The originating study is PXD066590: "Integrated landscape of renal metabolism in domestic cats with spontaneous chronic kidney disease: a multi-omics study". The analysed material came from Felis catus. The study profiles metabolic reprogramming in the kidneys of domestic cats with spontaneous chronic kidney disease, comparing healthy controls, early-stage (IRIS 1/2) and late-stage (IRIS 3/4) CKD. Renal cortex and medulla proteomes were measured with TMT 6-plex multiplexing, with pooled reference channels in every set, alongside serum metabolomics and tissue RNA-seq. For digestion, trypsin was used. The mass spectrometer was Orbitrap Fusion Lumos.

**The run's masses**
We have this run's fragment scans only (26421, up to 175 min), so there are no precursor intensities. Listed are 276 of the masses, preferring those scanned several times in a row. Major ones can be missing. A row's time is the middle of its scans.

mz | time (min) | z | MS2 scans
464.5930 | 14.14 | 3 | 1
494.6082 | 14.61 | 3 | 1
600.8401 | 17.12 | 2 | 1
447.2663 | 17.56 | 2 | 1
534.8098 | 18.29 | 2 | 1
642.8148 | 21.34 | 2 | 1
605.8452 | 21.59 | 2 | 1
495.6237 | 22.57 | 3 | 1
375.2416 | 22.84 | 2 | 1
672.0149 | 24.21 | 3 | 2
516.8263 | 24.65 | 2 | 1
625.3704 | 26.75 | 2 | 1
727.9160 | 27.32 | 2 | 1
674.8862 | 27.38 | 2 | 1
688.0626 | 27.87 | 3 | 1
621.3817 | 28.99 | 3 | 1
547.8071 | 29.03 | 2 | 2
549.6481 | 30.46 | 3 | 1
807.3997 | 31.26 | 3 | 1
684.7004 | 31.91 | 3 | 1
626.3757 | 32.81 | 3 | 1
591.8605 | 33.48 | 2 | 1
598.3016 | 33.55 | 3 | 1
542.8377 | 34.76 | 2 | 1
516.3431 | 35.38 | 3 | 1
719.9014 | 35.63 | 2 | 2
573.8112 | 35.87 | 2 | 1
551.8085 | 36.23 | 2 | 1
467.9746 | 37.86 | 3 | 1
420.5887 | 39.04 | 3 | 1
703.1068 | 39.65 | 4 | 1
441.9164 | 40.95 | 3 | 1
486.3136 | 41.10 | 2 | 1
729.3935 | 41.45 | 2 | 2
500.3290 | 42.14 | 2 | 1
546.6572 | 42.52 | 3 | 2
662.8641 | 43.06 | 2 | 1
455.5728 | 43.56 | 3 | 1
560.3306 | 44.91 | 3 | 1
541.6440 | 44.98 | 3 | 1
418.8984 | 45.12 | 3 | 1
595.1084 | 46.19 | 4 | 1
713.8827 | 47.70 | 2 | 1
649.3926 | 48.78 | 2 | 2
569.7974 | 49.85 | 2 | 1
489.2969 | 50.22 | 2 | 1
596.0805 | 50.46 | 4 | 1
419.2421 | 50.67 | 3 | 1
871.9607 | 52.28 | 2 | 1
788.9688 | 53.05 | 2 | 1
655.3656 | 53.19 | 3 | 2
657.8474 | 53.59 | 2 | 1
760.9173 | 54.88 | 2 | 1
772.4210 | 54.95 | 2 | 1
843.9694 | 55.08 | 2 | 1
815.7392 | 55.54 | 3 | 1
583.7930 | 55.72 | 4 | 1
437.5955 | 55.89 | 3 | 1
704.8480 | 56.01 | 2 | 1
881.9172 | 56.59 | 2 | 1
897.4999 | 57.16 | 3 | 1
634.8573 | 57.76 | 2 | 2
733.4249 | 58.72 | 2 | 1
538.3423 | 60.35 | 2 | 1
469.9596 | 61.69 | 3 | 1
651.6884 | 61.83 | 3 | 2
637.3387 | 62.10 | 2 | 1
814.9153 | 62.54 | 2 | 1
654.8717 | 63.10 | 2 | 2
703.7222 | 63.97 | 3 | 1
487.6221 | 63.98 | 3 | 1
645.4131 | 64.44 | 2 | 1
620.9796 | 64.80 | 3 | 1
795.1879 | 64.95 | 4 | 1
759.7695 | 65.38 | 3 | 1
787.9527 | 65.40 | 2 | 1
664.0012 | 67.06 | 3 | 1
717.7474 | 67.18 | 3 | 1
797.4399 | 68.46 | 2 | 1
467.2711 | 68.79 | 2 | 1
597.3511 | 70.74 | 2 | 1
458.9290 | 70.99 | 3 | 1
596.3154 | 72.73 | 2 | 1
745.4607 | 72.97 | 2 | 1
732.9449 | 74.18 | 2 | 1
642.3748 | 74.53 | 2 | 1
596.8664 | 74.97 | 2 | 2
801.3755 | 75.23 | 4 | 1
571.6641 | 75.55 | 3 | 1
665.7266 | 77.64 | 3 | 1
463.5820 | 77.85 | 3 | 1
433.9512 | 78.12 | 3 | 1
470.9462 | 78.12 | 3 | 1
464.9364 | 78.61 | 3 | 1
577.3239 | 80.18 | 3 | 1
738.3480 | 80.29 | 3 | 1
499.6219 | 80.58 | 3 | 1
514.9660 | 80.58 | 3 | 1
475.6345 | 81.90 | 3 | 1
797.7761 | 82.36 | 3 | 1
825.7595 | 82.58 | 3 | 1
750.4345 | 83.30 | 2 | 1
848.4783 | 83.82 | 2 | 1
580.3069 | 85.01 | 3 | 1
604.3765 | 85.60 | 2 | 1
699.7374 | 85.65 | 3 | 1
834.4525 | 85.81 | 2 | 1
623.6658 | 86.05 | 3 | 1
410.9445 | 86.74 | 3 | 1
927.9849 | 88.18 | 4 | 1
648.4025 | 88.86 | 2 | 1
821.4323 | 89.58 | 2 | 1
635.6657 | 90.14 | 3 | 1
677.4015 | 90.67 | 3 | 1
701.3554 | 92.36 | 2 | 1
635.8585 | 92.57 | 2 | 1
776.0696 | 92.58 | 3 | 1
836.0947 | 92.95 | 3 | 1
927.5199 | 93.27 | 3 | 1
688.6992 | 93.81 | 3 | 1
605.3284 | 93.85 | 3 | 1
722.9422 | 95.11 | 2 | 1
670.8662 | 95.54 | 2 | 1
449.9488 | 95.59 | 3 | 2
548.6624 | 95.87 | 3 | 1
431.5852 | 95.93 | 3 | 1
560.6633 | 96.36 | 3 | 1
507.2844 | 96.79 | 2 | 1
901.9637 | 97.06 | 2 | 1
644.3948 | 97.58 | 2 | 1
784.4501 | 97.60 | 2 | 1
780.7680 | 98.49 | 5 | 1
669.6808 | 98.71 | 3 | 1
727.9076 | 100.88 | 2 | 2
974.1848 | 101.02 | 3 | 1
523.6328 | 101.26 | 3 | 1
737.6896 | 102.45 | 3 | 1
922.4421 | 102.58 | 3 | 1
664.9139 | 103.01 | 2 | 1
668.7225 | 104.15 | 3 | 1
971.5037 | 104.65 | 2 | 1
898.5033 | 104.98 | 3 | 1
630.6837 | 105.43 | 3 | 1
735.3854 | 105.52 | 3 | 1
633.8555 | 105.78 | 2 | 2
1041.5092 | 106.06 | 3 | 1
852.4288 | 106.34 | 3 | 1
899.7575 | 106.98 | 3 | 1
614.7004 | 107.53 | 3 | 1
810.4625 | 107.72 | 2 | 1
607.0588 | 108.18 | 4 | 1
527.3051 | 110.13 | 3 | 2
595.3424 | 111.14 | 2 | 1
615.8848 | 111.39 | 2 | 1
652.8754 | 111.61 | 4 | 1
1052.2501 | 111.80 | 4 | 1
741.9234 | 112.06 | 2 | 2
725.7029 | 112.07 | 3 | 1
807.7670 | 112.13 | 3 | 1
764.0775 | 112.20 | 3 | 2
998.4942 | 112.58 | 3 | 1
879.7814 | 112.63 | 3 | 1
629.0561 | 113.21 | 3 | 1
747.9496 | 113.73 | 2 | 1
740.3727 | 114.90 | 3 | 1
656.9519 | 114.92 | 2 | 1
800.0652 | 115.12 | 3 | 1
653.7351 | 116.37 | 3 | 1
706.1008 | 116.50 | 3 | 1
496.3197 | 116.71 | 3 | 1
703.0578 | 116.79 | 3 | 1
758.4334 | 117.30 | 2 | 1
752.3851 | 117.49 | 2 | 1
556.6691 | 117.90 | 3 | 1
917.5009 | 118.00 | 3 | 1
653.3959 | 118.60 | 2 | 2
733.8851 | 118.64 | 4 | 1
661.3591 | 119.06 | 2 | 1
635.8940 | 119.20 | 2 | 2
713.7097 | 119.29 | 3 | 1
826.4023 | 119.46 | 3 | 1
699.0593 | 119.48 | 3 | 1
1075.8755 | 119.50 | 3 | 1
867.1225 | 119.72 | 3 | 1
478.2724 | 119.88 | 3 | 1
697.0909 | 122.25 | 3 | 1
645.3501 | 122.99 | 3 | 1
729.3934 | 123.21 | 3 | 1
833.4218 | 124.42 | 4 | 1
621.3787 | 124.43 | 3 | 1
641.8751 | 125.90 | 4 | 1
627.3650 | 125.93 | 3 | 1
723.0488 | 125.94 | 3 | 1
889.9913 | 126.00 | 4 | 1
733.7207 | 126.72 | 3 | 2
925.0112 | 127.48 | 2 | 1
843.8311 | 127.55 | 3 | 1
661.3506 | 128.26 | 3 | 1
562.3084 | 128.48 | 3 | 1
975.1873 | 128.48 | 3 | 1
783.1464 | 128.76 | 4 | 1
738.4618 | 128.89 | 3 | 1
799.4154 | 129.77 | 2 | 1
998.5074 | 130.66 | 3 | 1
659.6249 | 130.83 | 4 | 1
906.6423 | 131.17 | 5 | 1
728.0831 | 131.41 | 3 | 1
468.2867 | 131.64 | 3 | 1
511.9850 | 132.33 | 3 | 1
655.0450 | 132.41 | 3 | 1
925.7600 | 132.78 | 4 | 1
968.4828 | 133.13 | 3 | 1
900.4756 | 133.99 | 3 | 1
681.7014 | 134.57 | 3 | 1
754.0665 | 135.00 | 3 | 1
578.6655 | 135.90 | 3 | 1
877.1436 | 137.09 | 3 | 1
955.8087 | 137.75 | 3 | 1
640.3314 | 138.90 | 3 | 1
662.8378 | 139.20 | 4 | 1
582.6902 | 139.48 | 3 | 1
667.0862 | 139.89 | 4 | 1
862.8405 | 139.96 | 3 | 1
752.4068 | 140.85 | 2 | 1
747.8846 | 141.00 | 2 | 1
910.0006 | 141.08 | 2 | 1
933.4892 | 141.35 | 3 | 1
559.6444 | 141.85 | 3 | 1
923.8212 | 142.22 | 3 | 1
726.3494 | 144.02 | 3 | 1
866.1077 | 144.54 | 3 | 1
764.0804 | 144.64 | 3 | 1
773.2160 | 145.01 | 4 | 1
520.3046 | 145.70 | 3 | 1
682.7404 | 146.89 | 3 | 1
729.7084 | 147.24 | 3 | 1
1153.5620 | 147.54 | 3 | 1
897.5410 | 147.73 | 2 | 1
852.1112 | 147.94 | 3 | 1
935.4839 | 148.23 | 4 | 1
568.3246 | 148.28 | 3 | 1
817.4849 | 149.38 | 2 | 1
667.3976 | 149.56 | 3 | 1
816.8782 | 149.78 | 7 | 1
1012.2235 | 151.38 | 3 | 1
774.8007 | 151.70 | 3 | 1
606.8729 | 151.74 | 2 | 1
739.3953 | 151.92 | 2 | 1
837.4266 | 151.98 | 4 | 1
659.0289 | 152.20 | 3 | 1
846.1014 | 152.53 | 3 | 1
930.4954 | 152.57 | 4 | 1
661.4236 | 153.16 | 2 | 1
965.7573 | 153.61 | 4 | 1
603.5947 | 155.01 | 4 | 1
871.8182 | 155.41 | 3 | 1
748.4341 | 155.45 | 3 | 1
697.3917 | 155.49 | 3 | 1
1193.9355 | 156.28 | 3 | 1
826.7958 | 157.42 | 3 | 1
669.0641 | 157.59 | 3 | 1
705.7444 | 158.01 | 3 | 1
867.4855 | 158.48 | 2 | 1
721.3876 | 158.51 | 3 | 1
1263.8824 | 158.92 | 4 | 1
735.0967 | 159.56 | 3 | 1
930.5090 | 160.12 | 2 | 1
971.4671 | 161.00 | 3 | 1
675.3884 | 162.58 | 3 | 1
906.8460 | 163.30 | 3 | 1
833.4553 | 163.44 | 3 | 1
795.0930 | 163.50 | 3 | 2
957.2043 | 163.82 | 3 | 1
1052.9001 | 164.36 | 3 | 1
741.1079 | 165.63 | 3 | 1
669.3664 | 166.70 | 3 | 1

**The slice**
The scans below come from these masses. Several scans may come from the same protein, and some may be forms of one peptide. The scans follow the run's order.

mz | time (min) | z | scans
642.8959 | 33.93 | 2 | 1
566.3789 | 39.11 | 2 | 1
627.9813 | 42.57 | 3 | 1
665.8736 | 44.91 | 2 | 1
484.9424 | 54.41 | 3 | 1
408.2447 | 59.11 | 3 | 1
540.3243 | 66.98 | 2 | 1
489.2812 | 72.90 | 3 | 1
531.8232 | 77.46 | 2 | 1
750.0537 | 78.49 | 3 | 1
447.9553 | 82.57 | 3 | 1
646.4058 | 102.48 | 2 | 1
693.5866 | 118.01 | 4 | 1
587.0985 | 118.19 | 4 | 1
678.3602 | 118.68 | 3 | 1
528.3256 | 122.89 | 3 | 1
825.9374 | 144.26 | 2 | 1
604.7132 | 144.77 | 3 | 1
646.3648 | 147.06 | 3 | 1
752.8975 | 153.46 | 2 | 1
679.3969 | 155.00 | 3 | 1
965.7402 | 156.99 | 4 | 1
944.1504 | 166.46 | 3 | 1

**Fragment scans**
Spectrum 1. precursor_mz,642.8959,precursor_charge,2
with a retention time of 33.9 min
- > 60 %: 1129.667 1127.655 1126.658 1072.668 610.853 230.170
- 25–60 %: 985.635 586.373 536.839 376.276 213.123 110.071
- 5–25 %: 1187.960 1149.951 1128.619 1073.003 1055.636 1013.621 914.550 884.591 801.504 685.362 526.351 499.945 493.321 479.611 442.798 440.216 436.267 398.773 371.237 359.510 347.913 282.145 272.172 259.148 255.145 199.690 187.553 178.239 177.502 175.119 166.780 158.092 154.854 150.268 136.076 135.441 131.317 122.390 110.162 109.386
Fragment annotation:
230.170  intact tag
1072.668  y8
586.373  y9(2+)
985.635  y7
536.839  y8(2+)
213.123  b2
255.145  y2-NH3
884.591  y6
493.321  y7(2+)
442.798  y6(2+)
272.172  y2
1013.621  b8
175.119  y1
440.216  b5-H2O
914.550  b7
1055.636  y8-NH3
282.145  b3-H2O
371.237  y3
158.092  y1-NH3
Sequence: (ac)-AVSTGVK(tmt)VPR
Confidence: 99%
Source protein: a variant or close relative of UBC core domain-containing protein (LOC123385946, A0ABI7Y074)

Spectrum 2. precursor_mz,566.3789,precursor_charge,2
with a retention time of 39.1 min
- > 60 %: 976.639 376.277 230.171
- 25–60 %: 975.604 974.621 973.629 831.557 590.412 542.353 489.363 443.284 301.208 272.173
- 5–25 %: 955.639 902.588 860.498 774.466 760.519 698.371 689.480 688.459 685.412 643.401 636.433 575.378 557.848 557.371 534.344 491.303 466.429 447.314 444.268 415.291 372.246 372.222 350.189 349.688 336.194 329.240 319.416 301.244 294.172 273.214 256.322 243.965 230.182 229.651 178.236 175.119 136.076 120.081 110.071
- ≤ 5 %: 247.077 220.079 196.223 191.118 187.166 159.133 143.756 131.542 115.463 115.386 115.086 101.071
Fragment annotation:
230.171  intact tag
376.277  y1
590.412  y3
831.557  y6
443.284  b3
301.208  b1
489.363  y2
542.353  b4
760.519  y5
689.480  y4
372.246  b2
643.401  b5
273.214  a1
557.371  precursor-H2O(2+)
415.291  a3
Sequence: (tmt)-AAAVTLK(tmt)
Confidence: 99%
Source protein: Dihydrolipoamide acetyltransferase component of pyruvate dehydrogenase complex (PDHX, A0ABI7YLK9)

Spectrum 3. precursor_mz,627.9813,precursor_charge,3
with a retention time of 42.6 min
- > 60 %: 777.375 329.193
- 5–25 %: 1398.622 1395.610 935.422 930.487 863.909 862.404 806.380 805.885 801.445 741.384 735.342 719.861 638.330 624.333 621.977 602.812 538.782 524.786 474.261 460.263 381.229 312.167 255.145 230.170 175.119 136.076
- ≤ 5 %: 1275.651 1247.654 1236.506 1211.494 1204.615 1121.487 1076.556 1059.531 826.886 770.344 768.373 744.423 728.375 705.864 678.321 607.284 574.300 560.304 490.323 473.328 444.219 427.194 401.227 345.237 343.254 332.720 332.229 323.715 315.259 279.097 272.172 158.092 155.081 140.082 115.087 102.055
Fragment annotation:
777.375  b12(2+)
329.193  y3
638.330  b10(2+)
806.380  y8
602.812  b9(2+)
805.885  b13(2+)
538.782  b7(2+)
735.342  y7
719.861  b11(2+)
930.487  b6-NH3
175.119  y1
136.076  imm. Y
801.445  b5-NH3
312.167  y3-NH3
381.229  b4(2+)
230.170  intact tag
255.145  y2-NH3
474.261  b6(2+)
935.422  y9
621.977  precursor-H2O(3+)
1121.487  y11
343.254  b1
607.284  y5
744.423  b4-NH3
102.055  imm. E
1059.531  b7-NH3
770.344  y14(2+)
490.323  b2
315.259  a1
574.300  b8(2+)
323.715  b3(2+)
678.321  y6
768.373  b12-H2O(2+)
1236.506  y12
1247.654  a10
272.172  y2
401.227  b5-NH3(2+)
1204.615  b9
1275.651  b10
444.219  y4
155.081  GP internal
158.092  y1-NH3
1076.556  b7
279.097  YD internal
427.194  y4-NH3
Sequence: (tmt)-IFRDGEEAGAYDGPR
Confidence: 99%
Source protein: Protein disulfide-isomerase (PDIA3, A0ABI8ACP4)

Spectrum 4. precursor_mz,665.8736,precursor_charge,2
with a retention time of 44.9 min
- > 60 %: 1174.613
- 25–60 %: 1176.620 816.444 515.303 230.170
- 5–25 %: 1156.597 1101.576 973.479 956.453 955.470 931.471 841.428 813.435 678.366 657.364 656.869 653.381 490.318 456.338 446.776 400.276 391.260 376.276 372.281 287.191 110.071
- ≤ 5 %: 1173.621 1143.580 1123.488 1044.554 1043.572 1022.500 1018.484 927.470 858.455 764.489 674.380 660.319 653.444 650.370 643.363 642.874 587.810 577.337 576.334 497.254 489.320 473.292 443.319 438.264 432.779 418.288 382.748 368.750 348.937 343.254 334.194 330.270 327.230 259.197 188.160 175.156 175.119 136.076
Fragment annotation:
515.303  b3
230.170  intact tag
816.444  y4
931.471  y5
678.366  b4
490.318  y2
376.276  y1
287.191  b1
841.428  b5
955.470  b6
653.381  y3
372.281  a2
657.364  precursor-NH3(2+)
400.276  b2
656.869  precursor-H2O(2+)
813.435  a5
1044.554  y6
473.292  y2-NH3
650.370  a4
136.076  imm. Y
927.470  a6
259.197  a1
Sequence: (tmt)-GIDYYNK(tmt)
Confidence: 99%
Source protein: Glucosylceramidase beta 3 (gene/pseudogene) (GBA3, A0ABI7ZGT9)

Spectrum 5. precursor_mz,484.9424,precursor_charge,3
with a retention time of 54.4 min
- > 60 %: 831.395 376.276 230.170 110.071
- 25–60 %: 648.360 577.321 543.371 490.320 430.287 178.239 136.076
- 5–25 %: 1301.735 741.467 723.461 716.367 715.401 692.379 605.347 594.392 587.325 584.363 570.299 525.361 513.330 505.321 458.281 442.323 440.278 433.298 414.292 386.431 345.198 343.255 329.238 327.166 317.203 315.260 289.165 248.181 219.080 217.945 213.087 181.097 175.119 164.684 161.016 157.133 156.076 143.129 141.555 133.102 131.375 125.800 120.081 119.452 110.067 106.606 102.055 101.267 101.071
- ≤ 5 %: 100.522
Fragment annotation:
376.276  y1
230.170  intact tag
648.360  b4
577.321  b3
430.287  b2
490.320  y3
692.379  y5
605.347  y4
584.363  b4-CH4SO
433.298  y2
317.203  b1
Sequence: (tmt)-SIM(ox)ALSDGGK(tmt)
Confidence: 99%
Source protein: Calbindin (CALB1, A0ABI7YN78)

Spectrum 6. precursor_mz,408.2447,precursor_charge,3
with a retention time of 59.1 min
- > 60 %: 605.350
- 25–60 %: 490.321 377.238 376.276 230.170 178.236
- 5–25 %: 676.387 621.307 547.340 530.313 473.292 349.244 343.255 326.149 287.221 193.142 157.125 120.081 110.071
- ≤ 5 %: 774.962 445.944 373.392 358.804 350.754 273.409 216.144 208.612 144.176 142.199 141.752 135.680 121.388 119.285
Fragment annotation:
605.350  b3
376.276  y1
490.321  b2
230.170  intact tag
377.238  b1
530.313  y3-NH3
473.292  y2-NH3
547.340  y3
349.244  a1
120.081  imm. F
676.387  b4
Sequence: (tmt)-FLDAGNK(tmt)
Confidence: 90%
Source protein: Protein disulfide-isomerase (PDIA3, A0ABI8ACP4)

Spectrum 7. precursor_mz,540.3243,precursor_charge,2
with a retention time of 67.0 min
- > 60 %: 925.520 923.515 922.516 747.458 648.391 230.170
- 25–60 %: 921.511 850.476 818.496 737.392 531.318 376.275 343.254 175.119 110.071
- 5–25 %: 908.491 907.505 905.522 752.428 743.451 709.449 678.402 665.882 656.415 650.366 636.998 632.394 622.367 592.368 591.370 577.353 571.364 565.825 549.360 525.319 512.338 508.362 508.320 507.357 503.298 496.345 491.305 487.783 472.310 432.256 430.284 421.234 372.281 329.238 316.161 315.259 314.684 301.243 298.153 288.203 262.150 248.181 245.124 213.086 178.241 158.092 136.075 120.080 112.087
Fragment annotation:
230.170  intact tag
648.391  b4
747.458  b5
737.392  y7
531.318  precursor-H2O(2+)
175.119  y1
818.496  b6
343.254  b1
577.353  b3
316.161  y3-NH3
120.080  imm. F
245.124  y2-NH3
315.259  a1
905.522  b7
158.092  y1-NH3
430.284  b2
650.366  y6
549.360  a3
503.298  y5
262.150  y2
112.087  imm. R-NH3
432.256  y4
Sequence: (tmt)-LSFAVASR
Confidence: 99%
Source protein: Protein disulfide-isomerase (PDIA3, A0ABI8ACP4)

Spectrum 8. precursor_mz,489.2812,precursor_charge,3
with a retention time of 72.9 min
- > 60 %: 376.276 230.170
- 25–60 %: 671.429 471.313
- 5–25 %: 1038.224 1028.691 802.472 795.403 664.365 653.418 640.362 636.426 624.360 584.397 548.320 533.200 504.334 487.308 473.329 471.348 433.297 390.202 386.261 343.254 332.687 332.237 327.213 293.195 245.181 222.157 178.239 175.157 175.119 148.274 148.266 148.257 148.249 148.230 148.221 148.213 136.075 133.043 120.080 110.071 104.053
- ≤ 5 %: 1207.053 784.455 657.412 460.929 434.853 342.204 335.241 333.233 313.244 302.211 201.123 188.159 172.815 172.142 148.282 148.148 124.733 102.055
Fragment annotation:
376.276  y1
230.170  intact tag
471.313  b2
671.429  b4
504.334  y2
664.365  y3
653.418  b4-H2O
584.397  b3
343.254  b1
487.308  y2-NH3
802.472  b5
104.053  imm. M
133.043  imm. C(cam)
332.687  y3(2+)
795.403  y4
784.455  b5-H2O
201.123  IS internal
Sequence: (tmt)-LQISMC(cam)QK(tmt)
Confidence: 99%
Source protein: peptidylprolyl isomerase (FKBP5, A0ABI7ZQD1)

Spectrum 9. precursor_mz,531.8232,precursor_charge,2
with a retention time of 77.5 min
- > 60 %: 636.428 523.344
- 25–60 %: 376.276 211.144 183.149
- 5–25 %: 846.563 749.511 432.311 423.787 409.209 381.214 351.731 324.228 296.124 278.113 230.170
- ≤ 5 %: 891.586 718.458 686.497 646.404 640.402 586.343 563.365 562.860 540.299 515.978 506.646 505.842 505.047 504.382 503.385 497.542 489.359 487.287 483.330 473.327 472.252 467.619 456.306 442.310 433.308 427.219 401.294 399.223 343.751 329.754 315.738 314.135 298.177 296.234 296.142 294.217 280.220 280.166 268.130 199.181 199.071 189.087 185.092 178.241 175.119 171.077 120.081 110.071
Fragment annotation:
523.344  y2
636.428  y3
376.276  y1
183.149  PL-CO internal
211.144  PL internal
296.124  b3-H2O
749.511  y4
230.170  intact tag
324.228  PLL internal
409.209  b4-H2O
423.787  y5(2+)
846.563  y5
399.223  a4
427.219  b4
298.177  SPL internal
199.071  b2-H2O
189.087  a2
120.081  imm. F
314.135  b3
185.092  SP internal
280.166  SPL-H2O internal
540.299  b5
Sequence: ESPLLFK(tmt)
Confidence: 98%
Source protein: FERM domain-containing protein (MSN, A0ABI7X2K5)

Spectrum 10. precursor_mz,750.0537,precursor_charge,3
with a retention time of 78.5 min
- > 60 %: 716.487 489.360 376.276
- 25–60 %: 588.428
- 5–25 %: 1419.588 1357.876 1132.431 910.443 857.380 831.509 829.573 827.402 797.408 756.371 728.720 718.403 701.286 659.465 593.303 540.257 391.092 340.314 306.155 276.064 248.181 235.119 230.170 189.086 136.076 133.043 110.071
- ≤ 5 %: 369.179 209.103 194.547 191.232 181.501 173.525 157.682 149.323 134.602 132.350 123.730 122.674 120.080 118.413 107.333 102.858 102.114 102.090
Fragment annotation:
489.360  y2
376.276  y1
716.487  y5
588.428  y3
230.170  intact tag
659.465  y4
235.119  PH internal
1419.588  b13
276.064  DC(cam) internal
829.573  y6
133.043  imm. C(cam)
827.402  b8
593.303  b6
391.092  DC(cam)D internal
540.257  PHAYA internal
756.371  b7
910.443  b9-H2O
110.071  imm. H
136.076  imm. Y
306.155  PHA internal
701.286  b13-H2O(2+)
189.086  b2
209.103  HA internal
Sequence: STVPHAYATTDC(cam)DLGAVLK(tmt)
Confidence: 99%
Source protein: Dihydrolipoamide acetyltransferase component of pyruvate dehydrogenase complex (PDHX, A0ABI7YLK9)

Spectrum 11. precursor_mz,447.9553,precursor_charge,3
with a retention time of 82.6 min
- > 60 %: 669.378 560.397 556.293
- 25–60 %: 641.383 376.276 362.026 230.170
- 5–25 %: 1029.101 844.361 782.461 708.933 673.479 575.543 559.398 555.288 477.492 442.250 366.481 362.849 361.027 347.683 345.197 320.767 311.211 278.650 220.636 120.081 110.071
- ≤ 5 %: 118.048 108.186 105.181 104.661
Fragment annotation:
556.293  b3
560.397  y3
669.378  b4
376.276  y1
641.383  a4
230.170  intact tag
345.197  b1
782.461  b5
442.250  b2
673.479  y4
Sequence: (tmt)-DPNIIIAK(tmt)
Confidence: 99%
Source protein: Protein disulfide-isomerase (PDIA3, A0ABI8ACP4)

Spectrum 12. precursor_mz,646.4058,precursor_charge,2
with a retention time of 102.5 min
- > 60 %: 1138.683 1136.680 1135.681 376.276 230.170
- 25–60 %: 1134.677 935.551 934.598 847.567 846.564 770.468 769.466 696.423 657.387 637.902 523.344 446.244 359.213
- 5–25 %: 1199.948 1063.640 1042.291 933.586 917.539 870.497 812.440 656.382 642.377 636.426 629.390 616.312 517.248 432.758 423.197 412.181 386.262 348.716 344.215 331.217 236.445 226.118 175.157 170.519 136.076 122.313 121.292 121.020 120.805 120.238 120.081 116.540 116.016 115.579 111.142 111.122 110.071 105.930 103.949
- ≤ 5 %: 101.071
Relative to scan 9, the neutral mass is about 229.17 Da heavier. Shared peaks include that scan's y1, y2, y3 and y5. Shifted by that mass: scan 9's b4 to 656.382, b5 to 769.466.
Fragment annotation:
230.170  intact tag
376.276  y1
359.213  b1
846.564  y5
446.244  b2
523.344  y2
769.466  b5
656.382  b4
120.081  imm. F
636.426  y3
331.217  a1
Sequence: (tmt)-ESPLLFK(tmt)
Confidence: 95%
Source protein: FERM domain-containing protein (MSN, A0ABI7X2K5)

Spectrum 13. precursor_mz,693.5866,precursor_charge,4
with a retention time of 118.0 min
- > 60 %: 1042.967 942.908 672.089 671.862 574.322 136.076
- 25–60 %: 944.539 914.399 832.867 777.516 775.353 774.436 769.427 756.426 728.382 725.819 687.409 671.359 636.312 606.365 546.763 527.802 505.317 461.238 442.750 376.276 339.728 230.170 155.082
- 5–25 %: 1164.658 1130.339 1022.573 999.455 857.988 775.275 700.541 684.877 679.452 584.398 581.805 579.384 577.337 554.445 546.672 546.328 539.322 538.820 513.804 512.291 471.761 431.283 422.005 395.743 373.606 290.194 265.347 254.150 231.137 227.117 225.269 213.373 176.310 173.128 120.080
Fragment annotation:
574.322  b3
942.908  y16(2+)
136.076  imm. Y
1042.967  y18(2+)
230.170  intact tag
774.436  b5
775.353  y13(2+)
725.819  y12(2+)
832.867  y14(2+)
756.426  b5-H2O
687.409  b4
636.312  y5
461.238  b2
546.763  y9(2+)
914.399  y15(2+)
944.539  b7
999.455  y17(2+)
546.328  a3
120.080  imm. F
Sequence: (tmt)-AC(cam)LISLGYDVENDRQGDAEFNR
Confidence: 99%
Source protein: Actinin alpha 4 (ACTN4, A0ABI8AA22)

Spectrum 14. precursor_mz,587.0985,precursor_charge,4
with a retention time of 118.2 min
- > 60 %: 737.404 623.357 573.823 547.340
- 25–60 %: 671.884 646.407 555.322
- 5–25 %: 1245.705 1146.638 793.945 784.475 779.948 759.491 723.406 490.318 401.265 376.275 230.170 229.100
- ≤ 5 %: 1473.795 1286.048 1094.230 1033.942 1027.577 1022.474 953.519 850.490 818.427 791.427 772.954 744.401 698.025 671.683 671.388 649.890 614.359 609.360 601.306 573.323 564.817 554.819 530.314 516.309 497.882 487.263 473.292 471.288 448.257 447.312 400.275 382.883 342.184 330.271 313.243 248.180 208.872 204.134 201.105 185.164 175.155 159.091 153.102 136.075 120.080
Fragment annotation:
573.823  b6(2+)
737.404  b9(2+)
623.357  b7(2+)
547.340  y3
671.884  b8(2+)
646.407  y4
793.945  b10(2+)
490.318  y2
230.170  intact tag
376.275  y1
1245.705  b7
759.491  y5
1146.638  b6
401.265  b3(2+)
229.100  PM internal
201.105  PM-CO internal
564.817  b6-H2O(2+)
530.314  y3-NH3
473.292  y2-NH3
516.309  b5(2+)
342.184  PMI internal
1473.795  b9
850.490  b11(2+)
Sequence: (tmt)-VK(tmt)DTEDVPMILVGNK(tmt)
Confidence: 99%
Source protein: a variant or close relative of small monomeric GTPase (RAP1B, A0ABI7WVY0)

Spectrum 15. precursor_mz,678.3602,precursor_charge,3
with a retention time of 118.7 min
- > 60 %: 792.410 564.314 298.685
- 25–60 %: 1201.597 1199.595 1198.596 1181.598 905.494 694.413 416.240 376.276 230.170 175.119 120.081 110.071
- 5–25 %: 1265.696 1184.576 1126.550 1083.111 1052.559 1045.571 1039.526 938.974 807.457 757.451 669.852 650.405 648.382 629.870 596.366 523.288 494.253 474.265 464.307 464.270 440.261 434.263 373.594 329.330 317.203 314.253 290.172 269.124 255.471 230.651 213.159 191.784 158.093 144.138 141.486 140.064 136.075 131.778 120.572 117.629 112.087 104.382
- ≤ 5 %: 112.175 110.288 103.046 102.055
Fragment annotation:
298.685  y5(2+)
230.170  intact tag
1201.597  y10
694.413  b4
110.071  imm. H
120.081  imm. F
175.119  y1
416.240  b5(2+)
596.366  y5
523.288  b7(2+)
290.172  y5-NH3(2+)
494.253  y8(2+)
1184.576  y10-NH3
1045.571  b7
434.263  b2
158.093  y1-NH3
112.087  imm. R-NH3
102.055  imm. E
Sequence: (tmt)-FGLFHVDFEDPARPR at M+1
Confidence: 60%
Source protein: Glucosylceramidase beta 3 (gene/pseudogene) (GBA3, A0ABI7ZGT9), if the peptide is right

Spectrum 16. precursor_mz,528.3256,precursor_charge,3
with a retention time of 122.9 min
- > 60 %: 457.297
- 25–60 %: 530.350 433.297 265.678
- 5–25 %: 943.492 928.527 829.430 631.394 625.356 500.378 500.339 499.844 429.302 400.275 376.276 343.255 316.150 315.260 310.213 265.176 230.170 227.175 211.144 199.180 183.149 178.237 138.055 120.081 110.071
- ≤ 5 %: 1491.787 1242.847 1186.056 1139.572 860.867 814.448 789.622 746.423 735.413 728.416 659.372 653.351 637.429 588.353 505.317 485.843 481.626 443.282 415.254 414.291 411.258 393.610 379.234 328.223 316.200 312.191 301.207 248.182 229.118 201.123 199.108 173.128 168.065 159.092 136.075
Fragment annotation:
530.350  y3
265.678  y3(2+)
433.297  y2
376.276  y1
230.170  intact tag
199.180  a2
227.175  b2
310.213  b3-H2O
631.394  y4
625.356  PLVSLD internal
316.150  SLD internal
928.527  y7-H2O
637.429  b6
728.416  y5-H2O
746.423  y5
312.191  LTP internal
328.223  b3
316.200  y4(2+)
411.258  TPLV internal
Sequence: ILTPLVSLDTPGK(tmt)
Confidence: 99%
Source protein: VOC domain-containing protein (CALB2, A0ABI8ANG1)

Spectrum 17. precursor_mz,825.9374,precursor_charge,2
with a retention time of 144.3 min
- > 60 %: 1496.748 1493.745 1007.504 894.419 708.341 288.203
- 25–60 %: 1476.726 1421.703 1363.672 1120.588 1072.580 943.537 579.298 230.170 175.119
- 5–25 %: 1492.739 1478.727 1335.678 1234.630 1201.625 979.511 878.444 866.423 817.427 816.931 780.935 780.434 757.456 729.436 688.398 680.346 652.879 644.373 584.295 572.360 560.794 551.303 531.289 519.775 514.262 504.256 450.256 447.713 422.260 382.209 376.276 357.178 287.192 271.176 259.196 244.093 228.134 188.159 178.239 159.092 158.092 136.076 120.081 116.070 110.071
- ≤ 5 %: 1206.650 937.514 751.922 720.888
Fragment annotation:
894.419  b5
1007.504  b6
708.341  b4
288.203  y2
230.170  intact tag
1363.672  b9
1120.588  b7
175.119  y1
943.537  y7
1072.580  y8
579.298  b3
866.423  a5
817.427  precursor-NH3(2+)
287.192  b1
1234.630  b8
1201.625  y9
680.346  a4
816.931  precursor-H2O(2+)
422.260  a2
450.256  b2
757.456  y6
551.303  a3
644.373  y5
514.262  y4-NH3
271.176  y2-NH3
979.511  a6
159.092  imm. W
357.178  LNE internal
158.092  y1-NH3
531.289  y4
136.076  imm. Y
1335.678  a9
244.093  NE internal
259.196  a1
228.134  LN internal
Sequence: (tmt)-GYEEWLLNEIR
Confidence: 99%
Source protein: Actinin alpha 4 (ACTN4, A0ABI8AA22)

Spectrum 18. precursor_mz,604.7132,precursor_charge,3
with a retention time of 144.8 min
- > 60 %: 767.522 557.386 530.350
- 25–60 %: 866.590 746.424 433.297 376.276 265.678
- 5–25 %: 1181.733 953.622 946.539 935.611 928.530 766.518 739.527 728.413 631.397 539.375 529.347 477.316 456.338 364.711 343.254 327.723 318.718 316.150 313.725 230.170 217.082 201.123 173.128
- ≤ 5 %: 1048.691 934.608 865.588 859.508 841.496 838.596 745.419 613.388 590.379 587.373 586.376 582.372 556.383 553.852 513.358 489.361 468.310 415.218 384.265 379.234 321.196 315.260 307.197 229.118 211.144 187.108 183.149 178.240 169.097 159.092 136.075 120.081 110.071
Compared with scan 16, the neutral mass is about 229.16 Da heavier. Recurring here: scan 16's y1, y2, y3, y3(2+), y4 and y5. Moved by the same mass: scan 16's b2 to 456.338, b3 to 557.386, b6 to 866.590.
Fragment annotation:
530.350  y3
767.522  b5
557.386  b3
433.297  y2
265.678  y3(2+)
866.590  b6
376.276  y1
746.424  y5
631.397  y4
953.622  b7
935.611  b7-H2O
539.375  b3-H2O
728.413  y5-H2O
230.170  intact tag
456.338  b2
173.128  SL-CO internal
739.527  a5
343.254  b1
364.711  y5-H2O(2+)
201.123  SL internal
217.082  DT internal
928.530  y7-H2O
1181.733  b9
316.150  SLD internal
946.539  y7
307.197  y4-H2O(2+)
229.118  LD internal
211.144  PL internal
841.496  y6-H2O
838.596  a6
187.108  VS internal
315.260  a1
183.149  PL-CO internal
169.097  VS-H2O internal
859.508  y6
415.218  VSLD internal
1048.691  b8-H2O
613.388  y4-H2O
Sequence: (tmt)-ILTPLVSLDTPGK(tmt)
Confidence: 99%
Source protein: VOC domain-containing protein (CALB2, A0ABI8ANG1)

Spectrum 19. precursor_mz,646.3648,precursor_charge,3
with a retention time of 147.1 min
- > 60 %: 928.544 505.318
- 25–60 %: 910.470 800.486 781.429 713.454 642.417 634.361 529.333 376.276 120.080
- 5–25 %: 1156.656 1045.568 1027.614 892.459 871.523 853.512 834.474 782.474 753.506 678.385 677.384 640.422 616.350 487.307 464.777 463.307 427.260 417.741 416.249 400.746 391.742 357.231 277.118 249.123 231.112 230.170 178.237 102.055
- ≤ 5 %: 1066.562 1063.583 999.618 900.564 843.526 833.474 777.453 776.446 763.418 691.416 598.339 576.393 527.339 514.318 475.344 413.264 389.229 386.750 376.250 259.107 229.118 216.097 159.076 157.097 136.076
Fragment annotation:
376.276  y1
120.080  imm. F
230.170  intact tag
640.422  b4
463.307  y2
753.506  b5
527.339  b3
691.416  y4
576.393  y3
Sequence: (tmt)-SPLIIFADC(cam)DLSK(tmt)
Confidence: 90%
Source protein: 10-formyltetrahydrofolate dehydrogenase (ALDH1L1, A0ABI7XFW3)

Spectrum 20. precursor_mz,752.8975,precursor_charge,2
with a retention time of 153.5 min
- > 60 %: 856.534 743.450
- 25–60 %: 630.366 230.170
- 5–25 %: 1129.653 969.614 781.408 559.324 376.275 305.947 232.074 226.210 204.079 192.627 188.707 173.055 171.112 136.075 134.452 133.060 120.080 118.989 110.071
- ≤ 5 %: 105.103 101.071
Fragment annotation:
743.450  b5
856.534  b6
630.366  b4
230.170  intact tag
133.060  y1
969.614  b7
559.324  b3
1129.653  b8
232.074  C(cam)A internal
204.079  C(cam)A-CO internal
173.055  GD internal
Sequence: (tmt)-TDLALILC(cam)AGDN
Confidence: 99%
Source protein: Calbindin (CALB1, A0ABI7YN78)

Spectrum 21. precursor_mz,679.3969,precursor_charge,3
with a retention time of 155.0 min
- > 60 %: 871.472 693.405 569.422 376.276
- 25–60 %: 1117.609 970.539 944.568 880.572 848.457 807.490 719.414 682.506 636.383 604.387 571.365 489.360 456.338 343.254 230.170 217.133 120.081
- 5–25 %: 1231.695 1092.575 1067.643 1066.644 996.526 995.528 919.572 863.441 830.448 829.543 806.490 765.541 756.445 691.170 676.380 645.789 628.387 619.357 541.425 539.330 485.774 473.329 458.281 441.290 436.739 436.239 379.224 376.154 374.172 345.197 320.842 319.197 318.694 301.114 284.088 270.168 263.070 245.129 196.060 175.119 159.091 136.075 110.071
Fragment annotation:
871.472  b6
693.405  y7
120.081  imm. F
636.383  y6
970.539  b7
230.170  intact tag
1117.609  b8
571.365  b3
806.490  y8
539.330  y5
1067.643  y10 13C
628.387  b4
1066.644  y10
919.572  y9
458.281  b2
301.114  GQD internal
345.197  b1
756.445  b5
318.694  y6(2+)
175.119  y1
619.357  y6-NH3
676.380  y7-NH3
270.168  y5(2+)
Sequence: (tmt)-DLLGQDVFLIGPPGPLR
Confidence: 99%
Source protein: VWFA domain-containing protein (VWA8, A0ABI7Y807)

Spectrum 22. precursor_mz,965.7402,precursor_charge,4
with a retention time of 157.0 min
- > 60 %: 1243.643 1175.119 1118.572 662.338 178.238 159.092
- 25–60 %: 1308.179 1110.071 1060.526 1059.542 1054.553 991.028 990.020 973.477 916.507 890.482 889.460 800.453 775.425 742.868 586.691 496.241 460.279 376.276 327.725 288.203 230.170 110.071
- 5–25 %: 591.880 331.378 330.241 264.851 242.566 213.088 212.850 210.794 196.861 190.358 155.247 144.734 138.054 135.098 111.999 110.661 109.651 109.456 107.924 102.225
Fragment annotation:
662.338  b4
1118.572  y16(2+)
159.092  imm. W
1175.119  y17(2+)
1243.643  y18(2+)
1054.553  y8-H2O
230.170  intact tag
775.425  b5
1060.526  b8
460.279  b2
288.203  y2
1110.071  y16-NH3(2+)
110.071  imm. H
889.460  b6
990.020  y14(2+)
Sequence: (tmt)-MVSDINNGWQHLEQAEK(tmt)GYEEWLLNEIR
Confidence: 90%
Source protein: Actinin alpha 4 (ACTN4, A0ABI8AA22)

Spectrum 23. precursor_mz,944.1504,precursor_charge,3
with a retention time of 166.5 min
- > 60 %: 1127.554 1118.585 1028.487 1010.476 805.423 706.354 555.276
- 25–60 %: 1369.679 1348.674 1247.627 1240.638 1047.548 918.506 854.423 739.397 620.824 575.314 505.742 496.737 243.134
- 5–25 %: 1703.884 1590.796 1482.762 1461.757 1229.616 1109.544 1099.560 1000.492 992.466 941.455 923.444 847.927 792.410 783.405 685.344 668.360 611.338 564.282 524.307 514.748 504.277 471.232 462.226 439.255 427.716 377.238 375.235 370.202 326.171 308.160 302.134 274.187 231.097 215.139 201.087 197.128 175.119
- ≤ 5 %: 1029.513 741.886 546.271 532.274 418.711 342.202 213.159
Fragment annotation:
1127.554  b9
1010.476  b8-H2O
1028.487  b8
1118.585  y10
805.423  y7
706.354  y6
1047.548  y9
854.423  b6
918.506  y8
1348.674  y12
1369.679  b11
1247.627  y11
575.314  y5
1240.638  b10
739.397  b5
243.134  LE internal
1109.544  b9-H2O
375.235  y3
504.277  y4
175.119  y1
668.360  b4
941.455  b7
524.307  b2
1461.757  y13
611.338  b3
1099.560  a9
215.139  LT internal
923.444  b7-H2O
1590.796  y14
302.134  TEA internal
1000.492  a8
1482.762  b12
274.187  y2
231.097  TE internal
201.087  EA internal
197.128  LT-H2O internal
1229.616  y11-H2O
377.238  b1
1703.884  y15
213.159  VL internal
342.202  VLE internal
Sequence: (tmt)-FFSGADSSVLELTEAELVMAETVR
Confidence: 99%
Source protein: 10-formyltetrahydrofolate dehydrogenase (ALDH1L1, A0ABI7XFW3)

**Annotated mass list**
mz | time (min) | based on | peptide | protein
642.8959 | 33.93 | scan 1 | (ac)-AVSTGVK(tmt)VPR | a variant or close relative of UBC core domain-containing protein (A0ABI7Y074)
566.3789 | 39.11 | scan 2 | (tmt)-AAAVTLK(tmt) | PDHX
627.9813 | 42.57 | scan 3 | (tmt)-IFRDGEEAGAYDGPR | PDIA3
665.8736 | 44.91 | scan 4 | (tmt)-GIDYYNK(tmt) | GBA3
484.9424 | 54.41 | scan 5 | (tmt)-SIM(ox)ALSDGGK(tmt) | CALB1
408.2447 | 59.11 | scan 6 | (tmt)-FLDAGNK(tmt) | PDIA3
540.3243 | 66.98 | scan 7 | (tmt)-LSFAVASR | PDIA3
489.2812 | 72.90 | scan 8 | (tmt)-LQISMC(cam)QK(tmt) | FKBP5
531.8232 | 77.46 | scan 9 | ESPLLFK(tmt) | MSN
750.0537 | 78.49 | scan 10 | STVPHAYATTDC(cam)DLGAVLK(tmt) | PDHX
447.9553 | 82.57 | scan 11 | (tmt)-DPNIIIAK(tmt) | PDIA3
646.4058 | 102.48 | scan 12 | (tmt)-ESPLLFK(tmt) | MSN
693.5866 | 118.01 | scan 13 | (tmt)-AC(cam)LISLGYDVENDRQGDAEFNR | ACTN4
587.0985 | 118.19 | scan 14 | (tmt)-VK(tmt)DTEDVPMILVGNK(tmt) | a variant or close relative of RAP1B
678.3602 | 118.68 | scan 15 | (tmt)-FGLFHVDFEDPARPR at M+1 (uncertain) | GBA3, if the peptide is right
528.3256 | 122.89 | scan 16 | ILTPLVSLDTPGK(tmt) | CALB2
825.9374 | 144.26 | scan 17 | (tmt)-GYEEWLLNEIR | ACTN4
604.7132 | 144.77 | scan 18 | (tmt)-ILTPLVSLDTPGK(tmt) | CALB2
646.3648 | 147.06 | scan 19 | (tmt)-SPLIIFADC(cam)DLSK(tmt) | ALDH1L1
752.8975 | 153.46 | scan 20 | (tmt)-TDLALILC(cam)AGDN | CALB1
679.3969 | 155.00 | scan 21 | (tmt)-DLLGQDVFLIGPPGPLR | VWA8
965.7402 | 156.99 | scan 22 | (tmt)-MVSDINNGWQHLEQAEK(tmt)GYEEWLLNEIR | ACTN4
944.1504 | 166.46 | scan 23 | (tmt)-FFSGADSSVLELTEAELVMAETVR | ALDH1L1

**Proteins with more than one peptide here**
- Scans 2 and 10: 2 peptides of Dihydrolipoamide acetyltransferase component of pyruvate dehydrogenase complex (PDHX, A0ABI7YLK9). These scans cover residues 352-370 and 391-397 of its 557 residues.
- Scans 3, 6, 7 and 11: 4 peptides of Protein disulfide-isomerase (PDIA3, A0ABI8ACP4). These scans cover residues 105-119, 290-304 and 426-433 of its 505 residues.
- Scans 5 and 20: 2 peptides of Calbindin (CALB1, A0ABI7YN78). These scans cover residues 237-246 and 250-261 of its 261 residues.
- Scans 13, 17 and 22: 3 peptides of Actinin alpha 4 (ACTN4, A0ABI8AA22). These scans cover residues 492-519 and 905-926 of its 1078 residues.
- Scans 19 and 23: 2 peptides of 10-formyltetrahydrofolate dehydrogenase (ALDH1L1, A0ABI7XFW3). These scans cover residues 305-328 and 678-690 of its 902 residues.